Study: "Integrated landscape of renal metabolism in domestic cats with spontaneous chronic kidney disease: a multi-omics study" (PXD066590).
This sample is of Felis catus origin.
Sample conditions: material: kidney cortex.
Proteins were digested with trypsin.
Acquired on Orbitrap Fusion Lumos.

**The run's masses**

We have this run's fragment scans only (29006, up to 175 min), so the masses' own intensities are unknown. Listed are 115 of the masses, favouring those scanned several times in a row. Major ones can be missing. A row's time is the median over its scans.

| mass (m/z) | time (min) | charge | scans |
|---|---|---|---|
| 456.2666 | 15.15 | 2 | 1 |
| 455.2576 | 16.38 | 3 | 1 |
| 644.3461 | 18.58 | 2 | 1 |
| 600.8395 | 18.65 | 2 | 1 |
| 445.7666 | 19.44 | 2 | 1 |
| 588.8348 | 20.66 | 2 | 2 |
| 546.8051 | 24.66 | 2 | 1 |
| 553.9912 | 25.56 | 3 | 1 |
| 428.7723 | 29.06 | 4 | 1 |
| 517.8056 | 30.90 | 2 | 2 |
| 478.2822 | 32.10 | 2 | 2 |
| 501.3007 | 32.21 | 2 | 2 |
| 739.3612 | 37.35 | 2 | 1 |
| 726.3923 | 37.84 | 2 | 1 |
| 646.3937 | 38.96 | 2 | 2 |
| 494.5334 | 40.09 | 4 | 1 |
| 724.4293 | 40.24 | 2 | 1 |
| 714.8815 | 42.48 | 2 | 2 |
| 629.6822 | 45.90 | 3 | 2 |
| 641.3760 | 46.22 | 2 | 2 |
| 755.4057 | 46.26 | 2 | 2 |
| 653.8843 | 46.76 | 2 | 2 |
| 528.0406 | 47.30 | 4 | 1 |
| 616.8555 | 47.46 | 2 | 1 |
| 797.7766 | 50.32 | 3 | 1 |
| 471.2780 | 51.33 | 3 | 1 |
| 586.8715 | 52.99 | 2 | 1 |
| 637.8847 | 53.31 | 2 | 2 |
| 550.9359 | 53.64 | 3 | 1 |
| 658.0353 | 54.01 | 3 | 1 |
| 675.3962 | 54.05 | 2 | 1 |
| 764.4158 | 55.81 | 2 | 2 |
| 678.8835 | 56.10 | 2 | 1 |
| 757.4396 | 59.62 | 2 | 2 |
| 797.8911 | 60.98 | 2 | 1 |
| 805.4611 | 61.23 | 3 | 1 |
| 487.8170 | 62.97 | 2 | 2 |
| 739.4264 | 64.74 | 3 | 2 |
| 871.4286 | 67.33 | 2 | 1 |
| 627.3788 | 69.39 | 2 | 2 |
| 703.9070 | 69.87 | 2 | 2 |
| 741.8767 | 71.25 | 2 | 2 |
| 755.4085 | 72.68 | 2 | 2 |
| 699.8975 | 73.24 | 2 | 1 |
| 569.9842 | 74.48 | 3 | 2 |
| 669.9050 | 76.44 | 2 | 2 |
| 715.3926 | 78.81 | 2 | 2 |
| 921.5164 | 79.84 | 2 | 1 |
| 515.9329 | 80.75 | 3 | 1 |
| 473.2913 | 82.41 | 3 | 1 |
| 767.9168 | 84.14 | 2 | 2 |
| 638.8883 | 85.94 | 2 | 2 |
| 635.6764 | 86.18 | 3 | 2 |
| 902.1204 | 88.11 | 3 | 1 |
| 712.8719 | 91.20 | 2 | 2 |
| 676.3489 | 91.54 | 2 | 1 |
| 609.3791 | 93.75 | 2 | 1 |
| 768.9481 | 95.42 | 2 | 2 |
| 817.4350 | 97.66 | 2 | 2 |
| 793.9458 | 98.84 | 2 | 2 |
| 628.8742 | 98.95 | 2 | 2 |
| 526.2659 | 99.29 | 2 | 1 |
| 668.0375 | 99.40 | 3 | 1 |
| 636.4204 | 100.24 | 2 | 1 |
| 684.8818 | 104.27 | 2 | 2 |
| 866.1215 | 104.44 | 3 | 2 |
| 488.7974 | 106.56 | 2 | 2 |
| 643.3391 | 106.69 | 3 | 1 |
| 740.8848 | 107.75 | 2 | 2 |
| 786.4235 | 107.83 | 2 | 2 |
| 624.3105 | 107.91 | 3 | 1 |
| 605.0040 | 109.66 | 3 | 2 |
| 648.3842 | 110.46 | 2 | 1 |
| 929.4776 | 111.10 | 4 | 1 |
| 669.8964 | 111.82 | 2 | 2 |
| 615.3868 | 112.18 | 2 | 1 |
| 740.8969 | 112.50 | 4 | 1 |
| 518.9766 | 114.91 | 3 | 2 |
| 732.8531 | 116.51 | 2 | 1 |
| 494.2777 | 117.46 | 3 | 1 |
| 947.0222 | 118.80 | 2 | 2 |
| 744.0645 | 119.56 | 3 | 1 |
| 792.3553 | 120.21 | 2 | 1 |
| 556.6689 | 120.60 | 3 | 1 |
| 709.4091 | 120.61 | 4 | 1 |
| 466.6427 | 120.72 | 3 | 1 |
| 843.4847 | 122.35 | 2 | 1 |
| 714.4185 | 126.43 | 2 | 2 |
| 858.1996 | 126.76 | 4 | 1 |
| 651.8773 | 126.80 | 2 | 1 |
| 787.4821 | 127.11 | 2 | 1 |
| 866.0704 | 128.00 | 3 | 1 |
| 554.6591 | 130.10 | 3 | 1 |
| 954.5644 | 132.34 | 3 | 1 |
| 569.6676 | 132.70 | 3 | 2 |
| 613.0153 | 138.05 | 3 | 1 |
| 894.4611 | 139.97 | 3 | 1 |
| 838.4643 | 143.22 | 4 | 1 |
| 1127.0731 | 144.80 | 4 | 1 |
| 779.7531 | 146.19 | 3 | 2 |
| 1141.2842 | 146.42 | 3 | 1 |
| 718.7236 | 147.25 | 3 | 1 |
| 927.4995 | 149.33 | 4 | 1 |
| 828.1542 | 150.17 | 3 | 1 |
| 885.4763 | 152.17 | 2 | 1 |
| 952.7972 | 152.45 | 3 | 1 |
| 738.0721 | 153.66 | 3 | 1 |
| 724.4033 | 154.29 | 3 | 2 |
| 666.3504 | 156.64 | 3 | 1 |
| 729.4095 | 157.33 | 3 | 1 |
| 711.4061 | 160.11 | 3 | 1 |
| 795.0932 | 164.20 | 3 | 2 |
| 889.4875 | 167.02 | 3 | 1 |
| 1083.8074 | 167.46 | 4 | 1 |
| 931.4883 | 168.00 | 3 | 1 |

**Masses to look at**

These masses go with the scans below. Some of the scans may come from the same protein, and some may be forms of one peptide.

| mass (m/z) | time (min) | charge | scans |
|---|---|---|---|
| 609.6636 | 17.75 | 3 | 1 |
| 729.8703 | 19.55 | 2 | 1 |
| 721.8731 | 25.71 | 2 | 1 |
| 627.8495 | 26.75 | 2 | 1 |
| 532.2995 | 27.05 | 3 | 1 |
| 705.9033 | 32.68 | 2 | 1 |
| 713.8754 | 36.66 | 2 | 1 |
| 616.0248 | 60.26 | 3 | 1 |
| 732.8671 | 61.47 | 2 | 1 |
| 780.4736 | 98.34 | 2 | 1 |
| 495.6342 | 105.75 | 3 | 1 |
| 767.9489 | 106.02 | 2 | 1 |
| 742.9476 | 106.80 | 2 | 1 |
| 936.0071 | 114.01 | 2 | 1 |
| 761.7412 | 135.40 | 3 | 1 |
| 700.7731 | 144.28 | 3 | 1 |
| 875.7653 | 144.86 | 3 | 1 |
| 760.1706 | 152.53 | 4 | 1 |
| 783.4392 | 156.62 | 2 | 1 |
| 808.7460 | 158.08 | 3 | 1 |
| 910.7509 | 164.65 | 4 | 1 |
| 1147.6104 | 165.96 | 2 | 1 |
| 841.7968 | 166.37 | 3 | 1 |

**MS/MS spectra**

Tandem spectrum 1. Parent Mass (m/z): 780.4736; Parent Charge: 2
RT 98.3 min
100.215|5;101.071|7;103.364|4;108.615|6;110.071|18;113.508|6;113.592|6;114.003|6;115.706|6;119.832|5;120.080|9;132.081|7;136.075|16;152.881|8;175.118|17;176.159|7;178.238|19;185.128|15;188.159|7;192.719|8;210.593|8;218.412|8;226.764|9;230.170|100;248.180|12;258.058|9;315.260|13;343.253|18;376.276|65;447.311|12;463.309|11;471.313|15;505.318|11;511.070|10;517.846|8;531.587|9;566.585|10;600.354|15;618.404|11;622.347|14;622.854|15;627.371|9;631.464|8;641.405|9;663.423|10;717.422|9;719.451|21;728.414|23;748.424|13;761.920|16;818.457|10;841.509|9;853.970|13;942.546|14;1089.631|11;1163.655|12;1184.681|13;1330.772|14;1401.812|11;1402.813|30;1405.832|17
Assignments:
Q immonium	101.071
tag ion	230.170
a1	315.260
b1	343.253
y1	376.276
b2	471.313
y2	505.318
b3	600.354
y3	618.404
y4	719.451
b4	728.414
b5	841.509
b6	942.546
y7	1089.631
b8	1184.681
Best candidate: [TMT6plex]-LQEQLTLEK[TMT6plex] [near certain, 99%]

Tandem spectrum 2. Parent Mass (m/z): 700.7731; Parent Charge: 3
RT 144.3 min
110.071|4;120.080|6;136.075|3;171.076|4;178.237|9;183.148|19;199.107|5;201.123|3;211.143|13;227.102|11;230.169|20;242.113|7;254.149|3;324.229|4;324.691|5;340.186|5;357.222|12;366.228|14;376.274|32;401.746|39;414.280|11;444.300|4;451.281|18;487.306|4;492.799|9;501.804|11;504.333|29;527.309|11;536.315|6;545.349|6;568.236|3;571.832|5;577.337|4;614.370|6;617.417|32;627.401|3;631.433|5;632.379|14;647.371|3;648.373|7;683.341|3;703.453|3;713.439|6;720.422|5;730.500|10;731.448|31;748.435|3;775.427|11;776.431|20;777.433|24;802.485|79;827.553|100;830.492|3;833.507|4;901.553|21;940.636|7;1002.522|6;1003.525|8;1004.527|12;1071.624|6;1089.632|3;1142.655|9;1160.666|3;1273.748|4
Assignments:
int(LP-CO)	183.148
int(VT)	201.123
int(LP)	211.143
tag ion	230.169
int(LPI)	324.229
y1	376.274
y5++	414.280
b2	444.300
y2-NH3	487.306
y2	504.333
b3	545.349
b4-H2O	614.370
y3	617.417
b4	632.379
a5	703.453
b5-H2O	713.439
y4	730.500
b5	731.448
b6	802.485
y5	827.553
b7	901.553
y6	940.636
b9-H2O	1071.624
b9	1089.632
b10-H2O	1142.655
b10	1160.666
b11	1273.748
Best candidate: [TMT6plex]-TITSVAVTSALPIIQK[TMT6plex] [near certain, 99%]

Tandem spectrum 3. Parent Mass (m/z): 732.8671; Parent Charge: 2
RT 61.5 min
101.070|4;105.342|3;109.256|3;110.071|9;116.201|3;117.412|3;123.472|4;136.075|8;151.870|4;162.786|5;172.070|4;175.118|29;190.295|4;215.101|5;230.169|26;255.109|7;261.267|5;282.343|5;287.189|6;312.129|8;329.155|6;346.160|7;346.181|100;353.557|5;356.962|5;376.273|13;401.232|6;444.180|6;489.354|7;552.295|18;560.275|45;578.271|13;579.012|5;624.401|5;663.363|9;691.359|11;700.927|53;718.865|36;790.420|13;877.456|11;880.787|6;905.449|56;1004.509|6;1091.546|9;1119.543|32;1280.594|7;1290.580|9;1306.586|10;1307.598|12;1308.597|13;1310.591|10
Assignments: -
Best candidate: not identified

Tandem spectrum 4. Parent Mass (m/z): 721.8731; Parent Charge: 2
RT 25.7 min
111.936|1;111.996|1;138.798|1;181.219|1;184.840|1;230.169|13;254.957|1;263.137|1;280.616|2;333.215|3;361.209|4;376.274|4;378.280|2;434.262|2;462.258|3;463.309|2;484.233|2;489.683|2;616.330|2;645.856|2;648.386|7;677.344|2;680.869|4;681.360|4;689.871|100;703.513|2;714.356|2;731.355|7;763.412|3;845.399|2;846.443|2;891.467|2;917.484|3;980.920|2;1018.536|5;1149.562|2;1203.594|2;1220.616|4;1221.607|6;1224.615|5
Assignments:
tag ion	230.169
a1	333.215
b1	361.209
y1	376.274
a2	434.262
b2	462.258
y2	463.309
b4-CH4SO	616.330
y4	648.386
parent-CH4SO++	689.871
b5-CH4SO	731.355
y5	763.412
b6-CH4SO	845.399
y7-CH4SO	917.484
y8-CH4SO	1018.536
Best candidate: [TMT6plex]-MTAM[Oxidation]DNASK[TMT6plex] [very likely, 90%]

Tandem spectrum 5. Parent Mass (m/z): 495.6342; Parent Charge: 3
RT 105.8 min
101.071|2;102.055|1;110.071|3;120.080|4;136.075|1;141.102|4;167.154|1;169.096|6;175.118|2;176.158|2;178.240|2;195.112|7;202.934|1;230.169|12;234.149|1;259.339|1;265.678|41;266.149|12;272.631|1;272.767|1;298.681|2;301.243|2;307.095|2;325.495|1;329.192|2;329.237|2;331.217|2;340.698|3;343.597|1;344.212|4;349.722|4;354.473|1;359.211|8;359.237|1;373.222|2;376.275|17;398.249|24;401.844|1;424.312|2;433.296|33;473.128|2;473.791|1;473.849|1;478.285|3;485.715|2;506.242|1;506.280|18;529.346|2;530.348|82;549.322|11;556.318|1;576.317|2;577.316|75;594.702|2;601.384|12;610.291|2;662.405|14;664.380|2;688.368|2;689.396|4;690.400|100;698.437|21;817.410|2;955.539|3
Assignments:
E immonium	102.055
F immonium	120.080
int(PA-CO)	141.102
int(PA)	169.096
int(PP)	195.112
tag ion	230.169
y3++	265.678
int(PPA)	266.149
a1	331.217
y5++	349.722
b1	359.211
y1	376.275
y6++	398.249
y2	433.296
a2	478.285
b2	506.280
y3	530.348
a3	549.322
b3	577.316
y4	601.384
a4	662.405
b4	690.400
y5	698.437
b7	955.539
Best candidate: [TMT6plex]-EFALPPAPGK[TMT6plex] [near certain, 99%]

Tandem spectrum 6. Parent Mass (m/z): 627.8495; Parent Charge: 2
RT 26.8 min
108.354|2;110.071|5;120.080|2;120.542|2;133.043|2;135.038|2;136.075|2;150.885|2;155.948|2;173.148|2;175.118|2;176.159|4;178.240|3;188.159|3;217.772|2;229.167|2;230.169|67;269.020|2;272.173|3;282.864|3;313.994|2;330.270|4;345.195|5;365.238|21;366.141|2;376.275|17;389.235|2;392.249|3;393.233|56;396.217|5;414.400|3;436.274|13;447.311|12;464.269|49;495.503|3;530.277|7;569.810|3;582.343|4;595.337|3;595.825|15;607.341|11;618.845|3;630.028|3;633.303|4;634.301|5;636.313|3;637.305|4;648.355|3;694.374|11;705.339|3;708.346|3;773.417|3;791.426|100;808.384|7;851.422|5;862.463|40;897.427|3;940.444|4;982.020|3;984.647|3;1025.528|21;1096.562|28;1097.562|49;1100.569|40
Assignments:
C(cam) immonium	133.043
Y immonium	136.075
tag ion	230.169
a1	365.238
y1	376.275
b1	393.233
y5++	396.217
a2	436.274
y2	447.311
b2	464.269
y3	607.341
parent-H2O++	618.845
b4	648.355
y4	694.374
y5-H2O	773.417
y5	791.426
b5	808.384
y6	862.463
Best candidate: [TMT6plex]-YAPSC[Carbamidomethyl]AK[TMT6plex] [near certain, 99%]

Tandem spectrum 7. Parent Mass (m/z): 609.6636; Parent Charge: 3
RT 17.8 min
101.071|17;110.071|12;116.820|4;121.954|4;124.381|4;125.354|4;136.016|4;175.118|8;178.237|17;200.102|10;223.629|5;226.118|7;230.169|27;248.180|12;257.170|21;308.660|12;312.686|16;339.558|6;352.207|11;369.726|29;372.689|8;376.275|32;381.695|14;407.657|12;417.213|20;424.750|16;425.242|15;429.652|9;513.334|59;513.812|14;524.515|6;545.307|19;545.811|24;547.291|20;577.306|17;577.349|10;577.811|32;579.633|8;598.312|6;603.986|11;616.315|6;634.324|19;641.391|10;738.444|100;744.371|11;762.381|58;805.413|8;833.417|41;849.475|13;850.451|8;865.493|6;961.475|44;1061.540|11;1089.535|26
Assignments:
Q immonium	101.071
H immonium	110.071
int(QA)	200.102
int(QP)	226.118
tag ion	230.169
y2++	257.170
y3-NH3++	312.686
y4++	369.726
y1	376.275
y5-NH3++	425.242
y2	513.334
b3	547.291
parent-NH3+++	603.986
b4-H2O	616.315
b4	634.324
y3	641.391
y4	738.444
b5-H2O	744.371
b5	762.381
b6	833.417
y5-NH3	849.475
b7	961.475
a8	1061.540
b8	1089.535
Best candidate: [TMT6plex]-DTTSQAQQPQHK[TMT6plex] [near certain, 99%]

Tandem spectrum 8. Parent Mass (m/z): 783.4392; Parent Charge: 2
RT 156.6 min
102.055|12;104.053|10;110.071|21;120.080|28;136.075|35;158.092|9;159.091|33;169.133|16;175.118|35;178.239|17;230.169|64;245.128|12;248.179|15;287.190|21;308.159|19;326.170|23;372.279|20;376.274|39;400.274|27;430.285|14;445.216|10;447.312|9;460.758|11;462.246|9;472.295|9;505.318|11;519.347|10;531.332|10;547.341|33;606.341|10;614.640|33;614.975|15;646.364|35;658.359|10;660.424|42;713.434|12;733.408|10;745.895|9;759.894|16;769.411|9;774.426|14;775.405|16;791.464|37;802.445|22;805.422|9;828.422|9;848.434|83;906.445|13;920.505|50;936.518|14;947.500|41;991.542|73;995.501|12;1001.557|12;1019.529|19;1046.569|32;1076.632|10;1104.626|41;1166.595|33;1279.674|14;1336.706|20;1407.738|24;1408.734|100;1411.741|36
Assignments:
E immonium	102.055
M immonium	104.053
F immonium	120.080
y1-NH3	158.092
W immonium	159.091
y1	175.118
tag ion	230.169
b1	287.190
a2	372.279
b2	400.274
y3-NH3	445.216
y3	462.246
a3	519.347
b3	547.341
y5	646.364
b4	660.424
parent-H2O++	774.426
y6	775.405
b5	791.464
y7	906.445
b6	920.505
b7	991.542
y8	1019.529
a8	1076.632
b8	1104.626
y9	1166.595
y10	1279.674
Best candidate: [TMT6plex]-GLFLMEAIWTR [near certain, 99%]

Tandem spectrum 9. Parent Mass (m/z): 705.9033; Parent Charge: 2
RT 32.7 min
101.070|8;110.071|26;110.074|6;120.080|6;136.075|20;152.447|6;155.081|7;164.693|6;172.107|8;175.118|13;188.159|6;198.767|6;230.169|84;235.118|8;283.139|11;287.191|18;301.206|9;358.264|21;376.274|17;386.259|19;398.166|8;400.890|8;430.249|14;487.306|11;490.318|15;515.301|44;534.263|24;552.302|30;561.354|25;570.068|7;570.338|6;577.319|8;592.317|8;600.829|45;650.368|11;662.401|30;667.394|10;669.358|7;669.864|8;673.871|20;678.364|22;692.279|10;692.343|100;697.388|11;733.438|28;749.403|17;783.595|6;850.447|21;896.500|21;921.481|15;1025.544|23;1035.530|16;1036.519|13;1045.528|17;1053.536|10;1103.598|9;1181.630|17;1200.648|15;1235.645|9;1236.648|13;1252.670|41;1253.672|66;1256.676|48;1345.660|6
Assignments:
Y immonium	136.075
tag ion	230.169
b1	287.191
a2	358.264
y1	376.274
b2	386.259
a3	487.306
y2	490.318
b3	515.301
y3	561.354
a4	650.368
y4	662.401
b4	678.364
parent-NH3++	697.388
y5	733.438
b5	749.403
b6	850.447
y6	896.500
b7	921.481
y7	1025.544
b8	1035.530
Best candidate: [TMT6plex]-GVEYATANK[TMT6plex] [near certain, 99%]

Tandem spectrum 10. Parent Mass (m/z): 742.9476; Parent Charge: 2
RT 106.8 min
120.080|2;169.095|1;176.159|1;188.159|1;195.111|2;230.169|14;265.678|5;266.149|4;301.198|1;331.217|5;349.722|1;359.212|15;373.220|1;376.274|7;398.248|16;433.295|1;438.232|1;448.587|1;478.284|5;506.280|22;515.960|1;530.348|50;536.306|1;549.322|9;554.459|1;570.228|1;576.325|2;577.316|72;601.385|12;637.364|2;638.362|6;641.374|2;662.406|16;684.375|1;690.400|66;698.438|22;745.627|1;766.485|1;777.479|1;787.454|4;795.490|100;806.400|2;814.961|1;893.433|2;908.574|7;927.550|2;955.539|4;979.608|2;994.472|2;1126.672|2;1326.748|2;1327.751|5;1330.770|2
Same neutral mass as scan 5, at another charge. Recurring here: that scan's b7, y1, y2, y3, y4, y5, y5++ and y6++.
Assignments:
F immonium	120.080
int(PA)	169.095
int(PP)	195.111
tag ion	230.169
int(PPA)	266.149
a1	331.217
y5++	349.722
b1	359.212
y1	376.274
y6++	398.248
y2	433.295
a2	478.284
b2	506.280
y3	530.348
a3	549.322
b3	577.316
y4	601.385
a4	662.406
b4	690.400
y5	698.438
b5	787.454
y6	795.490
y7	908.574
a7	927.550
b7	955.539
y8	979.608
y9	1126.672
Best candidate: [TMT6plex]-EFALPPAPGK[TMT6plex] [near certain, 99%]

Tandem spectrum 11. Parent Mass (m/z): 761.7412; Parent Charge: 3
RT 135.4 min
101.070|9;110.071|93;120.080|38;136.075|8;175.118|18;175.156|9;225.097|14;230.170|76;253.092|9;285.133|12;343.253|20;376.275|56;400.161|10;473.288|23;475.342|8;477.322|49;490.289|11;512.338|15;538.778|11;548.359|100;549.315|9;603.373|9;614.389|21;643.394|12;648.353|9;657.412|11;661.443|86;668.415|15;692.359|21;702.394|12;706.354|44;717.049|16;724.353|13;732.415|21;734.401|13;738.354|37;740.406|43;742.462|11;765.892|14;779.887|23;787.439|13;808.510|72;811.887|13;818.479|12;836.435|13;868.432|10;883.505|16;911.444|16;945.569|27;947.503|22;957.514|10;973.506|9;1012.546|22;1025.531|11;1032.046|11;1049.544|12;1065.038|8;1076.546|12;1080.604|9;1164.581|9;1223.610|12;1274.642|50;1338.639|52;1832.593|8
Assignments:
Q immonium	101.070
H immonium	110.071
F immonium	120.080
int(DH-CO)	225.097
tag ion	230.170
int(DH)	253.092
int(HF)	285.133
b1	343.253
y1	376.275
int(FDH)	400.161
y6++	473.288
y2	477.322
b2	490.289
y3	548.359
b3	603.373
y4	661.443
b4-CH4SO	668.415
b4	732.415
b10++	738.354
parent-CH4SO+++	740.406
y5	808.510
b11++	811.887
b12++	868.432
b6-CH4SO	883.505
y6	945.569
b6	947.503
b7-CH4SO	1012.546
b7	1076.546
b8	1223.610
b9-CH4SO	1274.642
b9	1338.639
Best candidate: [TMT6plex]-LM[Oxidation]LESQEFDHFLATK[TMT6plex] [near certain, 99%]

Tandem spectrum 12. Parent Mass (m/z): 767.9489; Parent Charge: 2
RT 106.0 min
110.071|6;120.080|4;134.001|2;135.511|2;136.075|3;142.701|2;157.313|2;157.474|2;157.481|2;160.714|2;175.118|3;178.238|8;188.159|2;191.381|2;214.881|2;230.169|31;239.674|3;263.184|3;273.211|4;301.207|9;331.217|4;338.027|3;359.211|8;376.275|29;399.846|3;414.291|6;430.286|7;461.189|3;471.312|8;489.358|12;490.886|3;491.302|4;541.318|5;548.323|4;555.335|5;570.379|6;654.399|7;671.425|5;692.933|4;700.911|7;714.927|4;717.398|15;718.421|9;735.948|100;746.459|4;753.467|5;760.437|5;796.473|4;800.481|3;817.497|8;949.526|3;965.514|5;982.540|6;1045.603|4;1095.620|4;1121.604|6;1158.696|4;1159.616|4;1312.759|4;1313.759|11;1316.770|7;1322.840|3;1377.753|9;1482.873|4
Assignments:
F immonium	120.080
tag ion	230.169
a1	273.211
b1	301.207
y1	376.275
b2	414.291
b3	471.312
y2	491.302
b4	570.379
b5	671.425
y4	717.398
b6-H2O	800.481
y6	965.514
y8	1121.604
b9	1159.616
Best candidate: [TMT6plex]-AIGVTFPQ[Deamidated]DK[TMT6plex] [near certain, 98%]

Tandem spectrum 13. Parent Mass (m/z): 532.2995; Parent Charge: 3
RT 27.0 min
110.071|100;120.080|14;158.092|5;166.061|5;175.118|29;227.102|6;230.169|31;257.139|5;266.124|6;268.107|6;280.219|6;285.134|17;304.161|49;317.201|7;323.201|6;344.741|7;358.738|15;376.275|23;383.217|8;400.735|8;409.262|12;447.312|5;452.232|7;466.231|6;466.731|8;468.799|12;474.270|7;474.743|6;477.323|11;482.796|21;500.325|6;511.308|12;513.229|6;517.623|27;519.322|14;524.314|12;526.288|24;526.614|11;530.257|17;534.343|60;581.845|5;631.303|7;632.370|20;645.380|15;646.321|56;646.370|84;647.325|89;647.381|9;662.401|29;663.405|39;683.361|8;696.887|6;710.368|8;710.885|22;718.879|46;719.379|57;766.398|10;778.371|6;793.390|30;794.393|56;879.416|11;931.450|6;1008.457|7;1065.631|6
Assignments:
F immonium	120.080
y1-NH3	158.092
y1	175.118
tag ion	230.169
y2	304.161
b2++	358.738
b3++	409.262
b4++	482.796
y4-NH3	513.229
b5-H2O++	524.314
y4	530.257
b6++	581.845
y5	631.303
b7++	646.370
b8++	710.885
y6	778.371
y7	879.416
y8	1008.457
b5	1065.631
Best candidate: [TMT6plex]-K[TMT6plex]ETFTPEER [near certain, 99%]
Likely interfering peptide: [TMT6plex]-SVDDFHQGTK[TMT6plex] (3+), giving y1 376.275, y2 477.323, y3 534.343, b4 646.321, y4 662.401, b5 793.390

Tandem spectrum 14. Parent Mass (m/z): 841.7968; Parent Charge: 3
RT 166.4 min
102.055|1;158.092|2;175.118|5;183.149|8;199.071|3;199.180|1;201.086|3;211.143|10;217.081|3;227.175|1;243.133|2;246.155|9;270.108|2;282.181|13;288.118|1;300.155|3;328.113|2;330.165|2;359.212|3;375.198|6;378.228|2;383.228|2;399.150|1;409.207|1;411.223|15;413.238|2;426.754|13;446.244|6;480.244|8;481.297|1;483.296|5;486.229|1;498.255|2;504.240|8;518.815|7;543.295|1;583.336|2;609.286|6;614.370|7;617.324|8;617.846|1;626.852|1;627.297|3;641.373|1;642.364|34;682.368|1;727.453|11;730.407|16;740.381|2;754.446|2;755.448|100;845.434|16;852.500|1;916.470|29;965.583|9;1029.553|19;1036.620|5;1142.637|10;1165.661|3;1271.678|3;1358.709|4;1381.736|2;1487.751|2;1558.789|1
Assignments:
E immonium	102.055
y1-NH3	158.092
y1	175.118
int(IP-CO)	183.149
int(ES-H2O)	199.071
int(LL-CO)	199.180
int(AE)	201.086
int(IP)	211.143
int(ES)	217.081
int(LL)	227.175
int(EL)	243.133
y2	246.155
int(AES-H2O)	270.108
int(PLA)	282.181
int(AES)	288.118
int(LAD)	300.155
int(SEL)	330.165
b1	359.212
y3	375.198
int(PLAE)	411.223
int(LLAD)	413.238
b2	446.244
y4-H2O	486.229
int(PLAES)	498.255
y4	504.240
b3	543.295
a4	614.370
y5	617.324
int(PLAESE)	627.297
b4	642.364
a5	727.453
y6	730.407
b5	755.448
y7	845.434
b6	852.500
y8	916.470
b7	965.583
y9	1029.553
b8	1036.620
y10	1142.637
b9	1165.661
y11	1271.678
y12	1358.709
b11	1381.736
y13	1487.751
y14	1558.789
Best candidate: [TMT6plex]-ESPVIPLAESELLADILEEAR [near certain, 99%]

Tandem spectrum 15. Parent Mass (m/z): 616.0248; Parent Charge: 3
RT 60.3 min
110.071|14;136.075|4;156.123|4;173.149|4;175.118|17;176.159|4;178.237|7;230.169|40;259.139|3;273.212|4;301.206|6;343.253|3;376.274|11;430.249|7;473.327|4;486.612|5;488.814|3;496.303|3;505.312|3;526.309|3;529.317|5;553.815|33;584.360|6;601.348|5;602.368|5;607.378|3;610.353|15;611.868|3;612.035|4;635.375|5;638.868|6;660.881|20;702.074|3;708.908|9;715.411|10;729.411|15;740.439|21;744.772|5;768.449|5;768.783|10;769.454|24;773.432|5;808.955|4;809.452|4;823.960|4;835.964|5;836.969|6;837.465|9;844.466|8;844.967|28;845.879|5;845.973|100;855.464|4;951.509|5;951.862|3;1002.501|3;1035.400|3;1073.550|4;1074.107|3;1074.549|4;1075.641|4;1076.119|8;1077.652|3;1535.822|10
Assignments:
H immonium	110.071
y1	175.118
tag ion	230.169
y2-NH3	259.139
a1	273.212
b1	301.206
b2	430.249
b5++	496.303
y4	526.309
b6++	553.815
b7-H2O++	601.348
b7++	610.353
y9++	635.375
b8++	660.881
y10++	708.908
b9++	729.411
y6	740.439
y11++	773.432
y7	855.464
Best candidate: [TMT6plex]-AEFGK[TMT6plex]DLTHLTR [near certain, 99%]

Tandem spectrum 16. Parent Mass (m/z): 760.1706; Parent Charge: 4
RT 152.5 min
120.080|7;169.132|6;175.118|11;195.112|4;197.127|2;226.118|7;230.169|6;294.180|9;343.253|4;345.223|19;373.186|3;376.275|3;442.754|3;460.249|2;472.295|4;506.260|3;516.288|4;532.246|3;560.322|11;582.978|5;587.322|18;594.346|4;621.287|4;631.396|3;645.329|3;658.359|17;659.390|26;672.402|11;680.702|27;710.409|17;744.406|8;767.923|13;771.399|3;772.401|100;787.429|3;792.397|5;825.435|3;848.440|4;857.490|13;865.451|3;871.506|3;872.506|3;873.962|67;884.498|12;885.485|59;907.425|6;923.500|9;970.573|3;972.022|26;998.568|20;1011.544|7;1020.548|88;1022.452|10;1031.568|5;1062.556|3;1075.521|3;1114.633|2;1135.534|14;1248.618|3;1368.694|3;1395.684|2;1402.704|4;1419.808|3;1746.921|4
Assignments:
F immonium	120.080
int(PV-CO)	169.132
y1	175.118
int(PP)	195.112
int(PV)	197.127
tag ion	230.169
int(PPV)	294.180
b1	343.253
y3	345.223
y4	460.249
b2	472.295
int(PPVPD)	506.260
y13+++	582.978
b3	587.322
int(PPVPDD)	621.287
b4	658.359
y6	672.402
y16+++	680.702
y10++	710.409
a5	744.406
y11++	767.923
b5	772.401
y7	787.429
y12++	825.435
a6	857.490
y13-NH3++	865.451
y13++	873.962
b6	885.485
y14++	923.500
a7	970.573
y15++	972.022
b7	998.568
y16-H2O++	1011.544
y16++	1020.548
y9	1062.556
y10	1419.808
y13	1746.921
Best candidate: [TMT6plex]-IEDANLIPPVPDDK[TMT6plex]FQDLVDAVR [near certain, 99%]

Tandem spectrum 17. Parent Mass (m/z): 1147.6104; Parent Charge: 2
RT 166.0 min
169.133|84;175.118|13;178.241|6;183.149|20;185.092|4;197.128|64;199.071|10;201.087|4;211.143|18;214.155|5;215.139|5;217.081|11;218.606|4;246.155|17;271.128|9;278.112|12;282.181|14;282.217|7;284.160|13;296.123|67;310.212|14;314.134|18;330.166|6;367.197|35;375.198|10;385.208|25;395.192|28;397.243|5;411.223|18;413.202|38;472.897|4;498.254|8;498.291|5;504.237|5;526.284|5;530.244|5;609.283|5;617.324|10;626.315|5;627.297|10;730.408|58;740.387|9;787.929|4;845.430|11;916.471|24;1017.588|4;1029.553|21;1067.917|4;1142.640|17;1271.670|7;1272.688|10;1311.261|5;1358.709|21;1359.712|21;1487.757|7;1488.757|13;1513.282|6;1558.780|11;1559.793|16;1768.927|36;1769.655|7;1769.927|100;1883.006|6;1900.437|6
Against scan 14, this peptide measures about 229.16 Da lighter. The peaks in common include that scan's y7, y8, y9, y10, y11, y12, y13 and y14. Shifted by that mass: that scan's b2 to 217.081, b3 to 314.134, b4 to 413.202, b5 to 526.284.
Assignments:
int(PV-CO)	169.133
y1	175.118
int(IP-CO)	183.149
int(SP)	185.092
int(PV)	197.128
b2-H2O	199.071
int(AE)	201.087
int(IP)	211.143
b2	217.081
y2	246.155
int(PLA)	282.181
int(SPV)	284.160
b3-H2O	296.123
int(PVI)	310.212
b3	314.134
int(SEL)	330.166
y3	375.198
a4	385.208
b4-H2O	395.192
int(SPVI)	397.243
int(PLAE)	411.223
b4	413.202
int(PLAES)	498.254
a5	498.291
y4	504.237
b5	526.284
y5	617.324
int(PLAESE)	627.297
y6	730.408
y7	845.430
y8	916.471
y9	1029.553
y10	1142.640
y11	1271.670
y12	1358.709
y12 13C	1359.712
y13	1487.757
y14	1558.780
y14 13C	1559.793
y16	1768.927
Best candidate: ESPVIPLAESELLADILEEAR [near certain, 99%]

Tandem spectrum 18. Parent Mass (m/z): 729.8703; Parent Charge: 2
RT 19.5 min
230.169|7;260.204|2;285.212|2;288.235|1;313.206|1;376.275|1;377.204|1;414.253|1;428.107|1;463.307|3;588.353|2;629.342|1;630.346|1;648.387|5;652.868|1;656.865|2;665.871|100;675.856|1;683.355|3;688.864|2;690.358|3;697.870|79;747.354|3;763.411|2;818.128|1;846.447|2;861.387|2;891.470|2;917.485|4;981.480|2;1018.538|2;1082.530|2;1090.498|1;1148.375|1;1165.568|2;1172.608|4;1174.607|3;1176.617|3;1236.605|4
Against scan 4, the neutral mass is about 15.99 Da heavier. The peaks in common include that scan's y1, y2, y4 and y5. Moved by the same mass: that scan's b1 to 377.204.
Assignments:
tag ion	230.169
y1	376.275
b1	377.204
b2-CH4SO	414.253
y2	463.307
y4	648.387
parent-CH4SO++	697.870
b5-CH4SO	747.354
y5	763.411
y6-CH4SO	846.447
y7-CH4SO	917.485
y7	981.480
y8-CH4SO	1018.538
y8	1082.530
Best candidate: [TMT6plex]-M[Oxidation]TAM[Oxidation]DNASK[TMT6plex] [very likely, 90%]

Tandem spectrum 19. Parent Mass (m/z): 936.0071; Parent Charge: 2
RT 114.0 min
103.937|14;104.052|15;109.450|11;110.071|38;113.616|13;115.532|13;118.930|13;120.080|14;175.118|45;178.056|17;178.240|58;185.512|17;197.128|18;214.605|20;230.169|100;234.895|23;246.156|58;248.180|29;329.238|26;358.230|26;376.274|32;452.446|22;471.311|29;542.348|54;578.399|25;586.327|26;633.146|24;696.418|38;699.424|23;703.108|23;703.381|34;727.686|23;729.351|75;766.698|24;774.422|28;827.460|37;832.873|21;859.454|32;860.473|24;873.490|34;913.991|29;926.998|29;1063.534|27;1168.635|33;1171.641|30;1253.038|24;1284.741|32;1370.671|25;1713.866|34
Assignments:
y1	175.118
tag ion	230.169
y2	246.156
b5	703.381
b6	774.422
b7	873.490
parent-H2O++	926.998
y11	1168.635
b10	1171.641
b11	1284.741
y13	1370.671
Best candidate: [TMT6plex]-TIGSDAVLQGLPEDAR [near certain, 99%]

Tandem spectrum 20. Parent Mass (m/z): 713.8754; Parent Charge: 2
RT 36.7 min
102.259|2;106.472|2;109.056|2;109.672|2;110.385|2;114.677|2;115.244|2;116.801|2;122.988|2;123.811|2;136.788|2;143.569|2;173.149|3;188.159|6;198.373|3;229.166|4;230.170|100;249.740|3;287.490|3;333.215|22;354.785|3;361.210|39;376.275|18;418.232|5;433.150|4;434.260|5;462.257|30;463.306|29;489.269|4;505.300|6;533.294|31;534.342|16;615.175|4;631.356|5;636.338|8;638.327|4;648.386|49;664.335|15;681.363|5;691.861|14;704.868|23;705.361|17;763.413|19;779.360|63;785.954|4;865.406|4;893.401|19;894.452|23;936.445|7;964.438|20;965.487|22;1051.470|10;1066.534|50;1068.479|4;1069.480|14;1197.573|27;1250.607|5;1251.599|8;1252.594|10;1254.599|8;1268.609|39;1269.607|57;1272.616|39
Relative to scan 4, the neutral mass is about 16.00 Da lighter. The peaks in common include that scan's b1, b2, y1, y2, y4 and y5.
Assignments:
tag ion	230.170
a1	333.215
b1	361.210
y1	376.275
a2	434.260
b2	462.257
y2	463.306
a3	505.300
b3	533.294
y3	534.342
y4-NH3	631.356
a4	636.338
y4	648.386
b4	664.335
parent-H2O++	704.868
parent-NH3++	705.361
y5	763.413
b5	779.360
a6	865.406
b6	893.401
y6	894.452
a7	936.445
b7	964.438
y7	965.487
b8	1051.470
y8	1066.534
Best candidate: [TMT6plex]-MTAMDNASK[TMT6plex] [near certain, 99%]

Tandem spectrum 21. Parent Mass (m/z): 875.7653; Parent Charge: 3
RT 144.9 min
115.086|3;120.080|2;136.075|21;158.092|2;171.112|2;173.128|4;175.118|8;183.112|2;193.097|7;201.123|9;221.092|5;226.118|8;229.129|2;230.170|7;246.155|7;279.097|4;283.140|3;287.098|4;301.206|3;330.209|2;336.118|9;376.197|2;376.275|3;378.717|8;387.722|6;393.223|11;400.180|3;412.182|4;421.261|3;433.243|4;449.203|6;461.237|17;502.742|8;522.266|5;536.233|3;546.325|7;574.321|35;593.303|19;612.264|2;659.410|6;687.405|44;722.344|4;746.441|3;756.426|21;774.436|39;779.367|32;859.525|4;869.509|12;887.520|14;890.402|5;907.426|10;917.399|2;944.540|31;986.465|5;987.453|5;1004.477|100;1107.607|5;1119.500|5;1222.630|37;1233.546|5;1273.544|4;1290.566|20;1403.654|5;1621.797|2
Assignments:
F immonium	120.080
Y immonium	136.075
y1-NH3	158.092
int(LG)	171.112
int(IS-CO)	173.128
y1	175.118
int(IS-H2O)	183.112
int(GY-CO)	193.097
int(IS)	201.123
int(GY)	221.092
int(PQ)	226.118
y2-NH3	229.129
tag ion	230.170
y2	246.155
int(YD)	279.097
int(PQG)	283.140
int(GND)	287.098
b1	301.206
int(GYD)	336.118
y3-NH3	376.197
y3	393.223
int(DIGN)	400.180
int(PQGE)	412.182
a2	433.243
int(LGYD)	449.203
b2	461.237
y9++	502.742
y4	522.266
a3	546.325
b3	574.321
y5	593.303
int(PQGEAE)	612.264
a4	659.410
b4	687.405
y6	722.344
a5	746.441
b5-H2O	756.426
b5	774.436
y7	779.367
a6	859.525
b6-H2O	869.509
b6	887.520
y8-NH3	890.402
y8	907.426
b7	944.540
y9-H2O	986.465
y9-NH3	987.453
y9	1004.477
b8	1107.607
y10	1119.500
b9	1222.630
y11	1233.546
y12-NH3	1273.544
y12	1290.566
y13	1403.654
b13	1621.797
Best candidate: [TMT6plex]-AC[Carbamidomethyl]LISLGYDIGNDPQGEAEFAR [near certain, 99%]

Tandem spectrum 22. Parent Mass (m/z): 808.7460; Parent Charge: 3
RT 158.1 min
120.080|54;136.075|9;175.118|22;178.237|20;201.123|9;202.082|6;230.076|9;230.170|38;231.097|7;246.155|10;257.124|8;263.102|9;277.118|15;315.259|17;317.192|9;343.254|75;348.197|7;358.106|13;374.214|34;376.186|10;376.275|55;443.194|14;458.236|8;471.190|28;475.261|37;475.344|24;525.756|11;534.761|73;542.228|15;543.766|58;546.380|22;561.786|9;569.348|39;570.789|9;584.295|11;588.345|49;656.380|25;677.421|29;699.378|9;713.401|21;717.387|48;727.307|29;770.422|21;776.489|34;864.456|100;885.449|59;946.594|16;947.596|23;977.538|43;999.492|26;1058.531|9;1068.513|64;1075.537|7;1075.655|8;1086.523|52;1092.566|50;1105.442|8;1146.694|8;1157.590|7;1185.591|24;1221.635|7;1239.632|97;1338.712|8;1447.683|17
Assignments:
F immonium	120.080
y1	175.118
int(NS)	202.082
int(DN)	230.076
tag ion	230.170
y2	246.155
int(FD)	263.102
int(FE)	277.118
a1	315.259
y3	317.192
b1	343.254
y4	374.214
int(FDI)	376.186
y5-NH3	458.236
y5	475.261
b3	569.348
y6	588.345
b4	656.380
y7-H2O	699.378
b5	713.401
y7	717.387
b6	770.422
y8	864.456
b7	885.449
y9	977.538
b8	999.492
a9	1058.531
b9-H2O	1068.513
y10-NH3	1075.537
b9	1086.523
y10	1092.566
a10	1157.590
b10	1185.591
y11	1239.632
y12	1338.712
b12	1447.683
Best candidate: [TMT6plex]-IPESGGDNSVFDIFELTGAAR [near certain, 99%]

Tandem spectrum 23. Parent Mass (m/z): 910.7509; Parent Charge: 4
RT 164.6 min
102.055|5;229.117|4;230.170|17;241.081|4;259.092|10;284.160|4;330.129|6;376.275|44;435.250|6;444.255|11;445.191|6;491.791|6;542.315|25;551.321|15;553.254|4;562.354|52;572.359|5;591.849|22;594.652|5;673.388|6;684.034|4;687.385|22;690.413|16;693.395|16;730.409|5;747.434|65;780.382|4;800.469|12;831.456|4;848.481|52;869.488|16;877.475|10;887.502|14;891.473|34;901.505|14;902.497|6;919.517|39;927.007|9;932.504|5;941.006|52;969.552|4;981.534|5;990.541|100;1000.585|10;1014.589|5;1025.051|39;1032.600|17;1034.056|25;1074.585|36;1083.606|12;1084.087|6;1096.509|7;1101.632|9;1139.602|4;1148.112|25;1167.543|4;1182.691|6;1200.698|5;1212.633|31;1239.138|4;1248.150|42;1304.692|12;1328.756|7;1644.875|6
Assignments:
E immonium	102.055
int(LD)	229.117
tag ion	230.170
int(EE-H2O)	241.081
int(EE)	259.092
int(EEA)	330.129
y1	376.275
int(SVEE)	445.191
y2	562.354
b4	572.359
y10++	673.388
b5	687.385
y3	690.413
y4-NH3	730.409
y4	747.434
b6	800.469
y5-NH3	831.456
y5	848.481
b7-H2O	869.488
b7	887.502
b15++	891.473
y6-H2O	901.505
y6-NH3	902.497
y6	919.517
b16++	941.006
b17-H2O++	981.534
b17++	990.541
b8	1000.585
y7-H2O	1014.589
b18-H2O++	1025.051
y7	1032.600
b18++	1034.056
b19-H2O++	1074.585
b9	1101.632
b20-NH3++	1139.602
b20++	1148.112
b10-H2O	1182.691
b10	1200.698
b21++	1212.633
b22-H2O++	1239.138
b22++	1248.150
b23++	1304.692
b11	1328.756
b14	1644.875
Best candidate: [TMT6plex]-AGTLDLSLTVQGMQHVVSVEEALLATGQWK[TMT6plex] [near certain, 99%]

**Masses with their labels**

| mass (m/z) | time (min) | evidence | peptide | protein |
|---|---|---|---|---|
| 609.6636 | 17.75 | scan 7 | [TMT6plex]-DTTSQAQQPQHK[TMT6plex] | PLIN2 |
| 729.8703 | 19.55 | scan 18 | [TMT6plex]-M[Oxidation]TAM[Oxidation]DNASK[TMT6plex] | ATP5F1C |
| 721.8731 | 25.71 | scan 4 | [TMT6plex]-MTAM[Oxidation]DNASK[TMT6plex] | ATP5F1C |
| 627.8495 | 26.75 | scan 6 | [TMT6plex]-YAPSC[Carbamidomethyl]AK[TMT6plex] | PDLIM7 |
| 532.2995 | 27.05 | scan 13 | [TMT6plex]-K[TMT6plex]ETFTPEER | DHTKD1 |
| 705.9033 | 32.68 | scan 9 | [TMT6plex]-GVEYATANK[TMT6plex] | THBS1 |
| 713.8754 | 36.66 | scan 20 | [TMT6plex]-MTAMDNASK[TMT6plex] | ATP5F1C |
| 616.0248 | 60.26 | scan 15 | [TMT6plex]-AEFGK[TMT6plex]DLTHLTR | BAX |
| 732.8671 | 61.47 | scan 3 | unassigned | - |
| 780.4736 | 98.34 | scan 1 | [TMT6plex]-LQEQLTLEK[TMT6plex] | LMO7 |
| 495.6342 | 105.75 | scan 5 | [TMT6plex]-EFALPPAPGK[TMT6plex] | BAX |
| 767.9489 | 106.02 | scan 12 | [TMT6plex]-AIGVTFPQ[Deamidated]DK[TMT6plex] | BAX |
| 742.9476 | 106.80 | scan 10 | [TMT6plex]-EFALPPAPGK[TMT6plex] | BAX |
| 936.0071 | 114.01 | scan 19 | [TMT6plex]-TIGSDAVLQGLPEDAR | LLGL2 |
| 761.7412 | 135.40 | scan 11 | [TMT6plex]-LM[Oxidation]LESQEFDHFLATK[TMT6plex] | DHTKD1 |
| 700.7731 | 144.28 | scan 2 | [TMT6plex]-TITSVAVTSALPIIQK[TMT6plex] | PLIN2 |
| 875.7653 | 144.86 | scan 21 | [TMT6plex]-AC[Carbamidomethyl]LISLGYDIGNDPQGEAEFAR | a variant or close relative of ACTN1 |
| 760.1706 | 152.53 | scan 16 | [TMT6plex]-IEDANLIPPVPDDK[TMT6plex]FQDLVDAVR | THBS1 |
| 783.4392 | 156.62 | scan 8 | [TMT6plex]-GLFLMEAIWTR | BAX |
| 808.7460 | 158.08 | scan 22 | [TMT6plex]-IPESGGDNSVFDIFELTGAAR | THBS1 |
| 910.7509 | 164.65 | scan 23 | [TMT6plex]-AGTLDLSLTVQGMQHVVSVEEALLATGQWK[TMT6plex] | THBS1 |
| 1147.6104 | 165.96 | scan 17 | ESPVIPLAESELLADILEEAR | BAX |
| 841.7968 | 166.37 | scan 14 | [TMT6plex]-ESPVIPLAESELLADILEEAR | BAX |

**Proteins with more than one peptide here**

- Scans 2 and 7: 2 peptides of Perilipin (PLIN2, A0ABI7YFU1). These scans cover residues 56-71 and 423-434 of its 436 residues.
- Scans 5, 8, 10, 12, 14, 15 and 17: 5 peptides of Trans-1,2-dihydrobenzene-1,2-diol dehydrogenase (BAX, A0ABI7Y8B6). These scans cover residues 117-127, 152-163, 267-276, 303-323 and 325-334 of its 335 residues.
- Scans 9, 16, 22 and 23: 4 peptides of Thrombospondin 1 (THBS1, A0ABI7YQD1). These scans cover residues 21-41, 61-83, 125-154 and 633-641 of its 1170 residues.
- Scans 11 and 13: 2 peptides of 2-oxoadipate dehydrogenase complex component E1 (DHTKD1, A0ABI7Y358). These scans cover residues 156-164 and 170-184 of its 920 residues.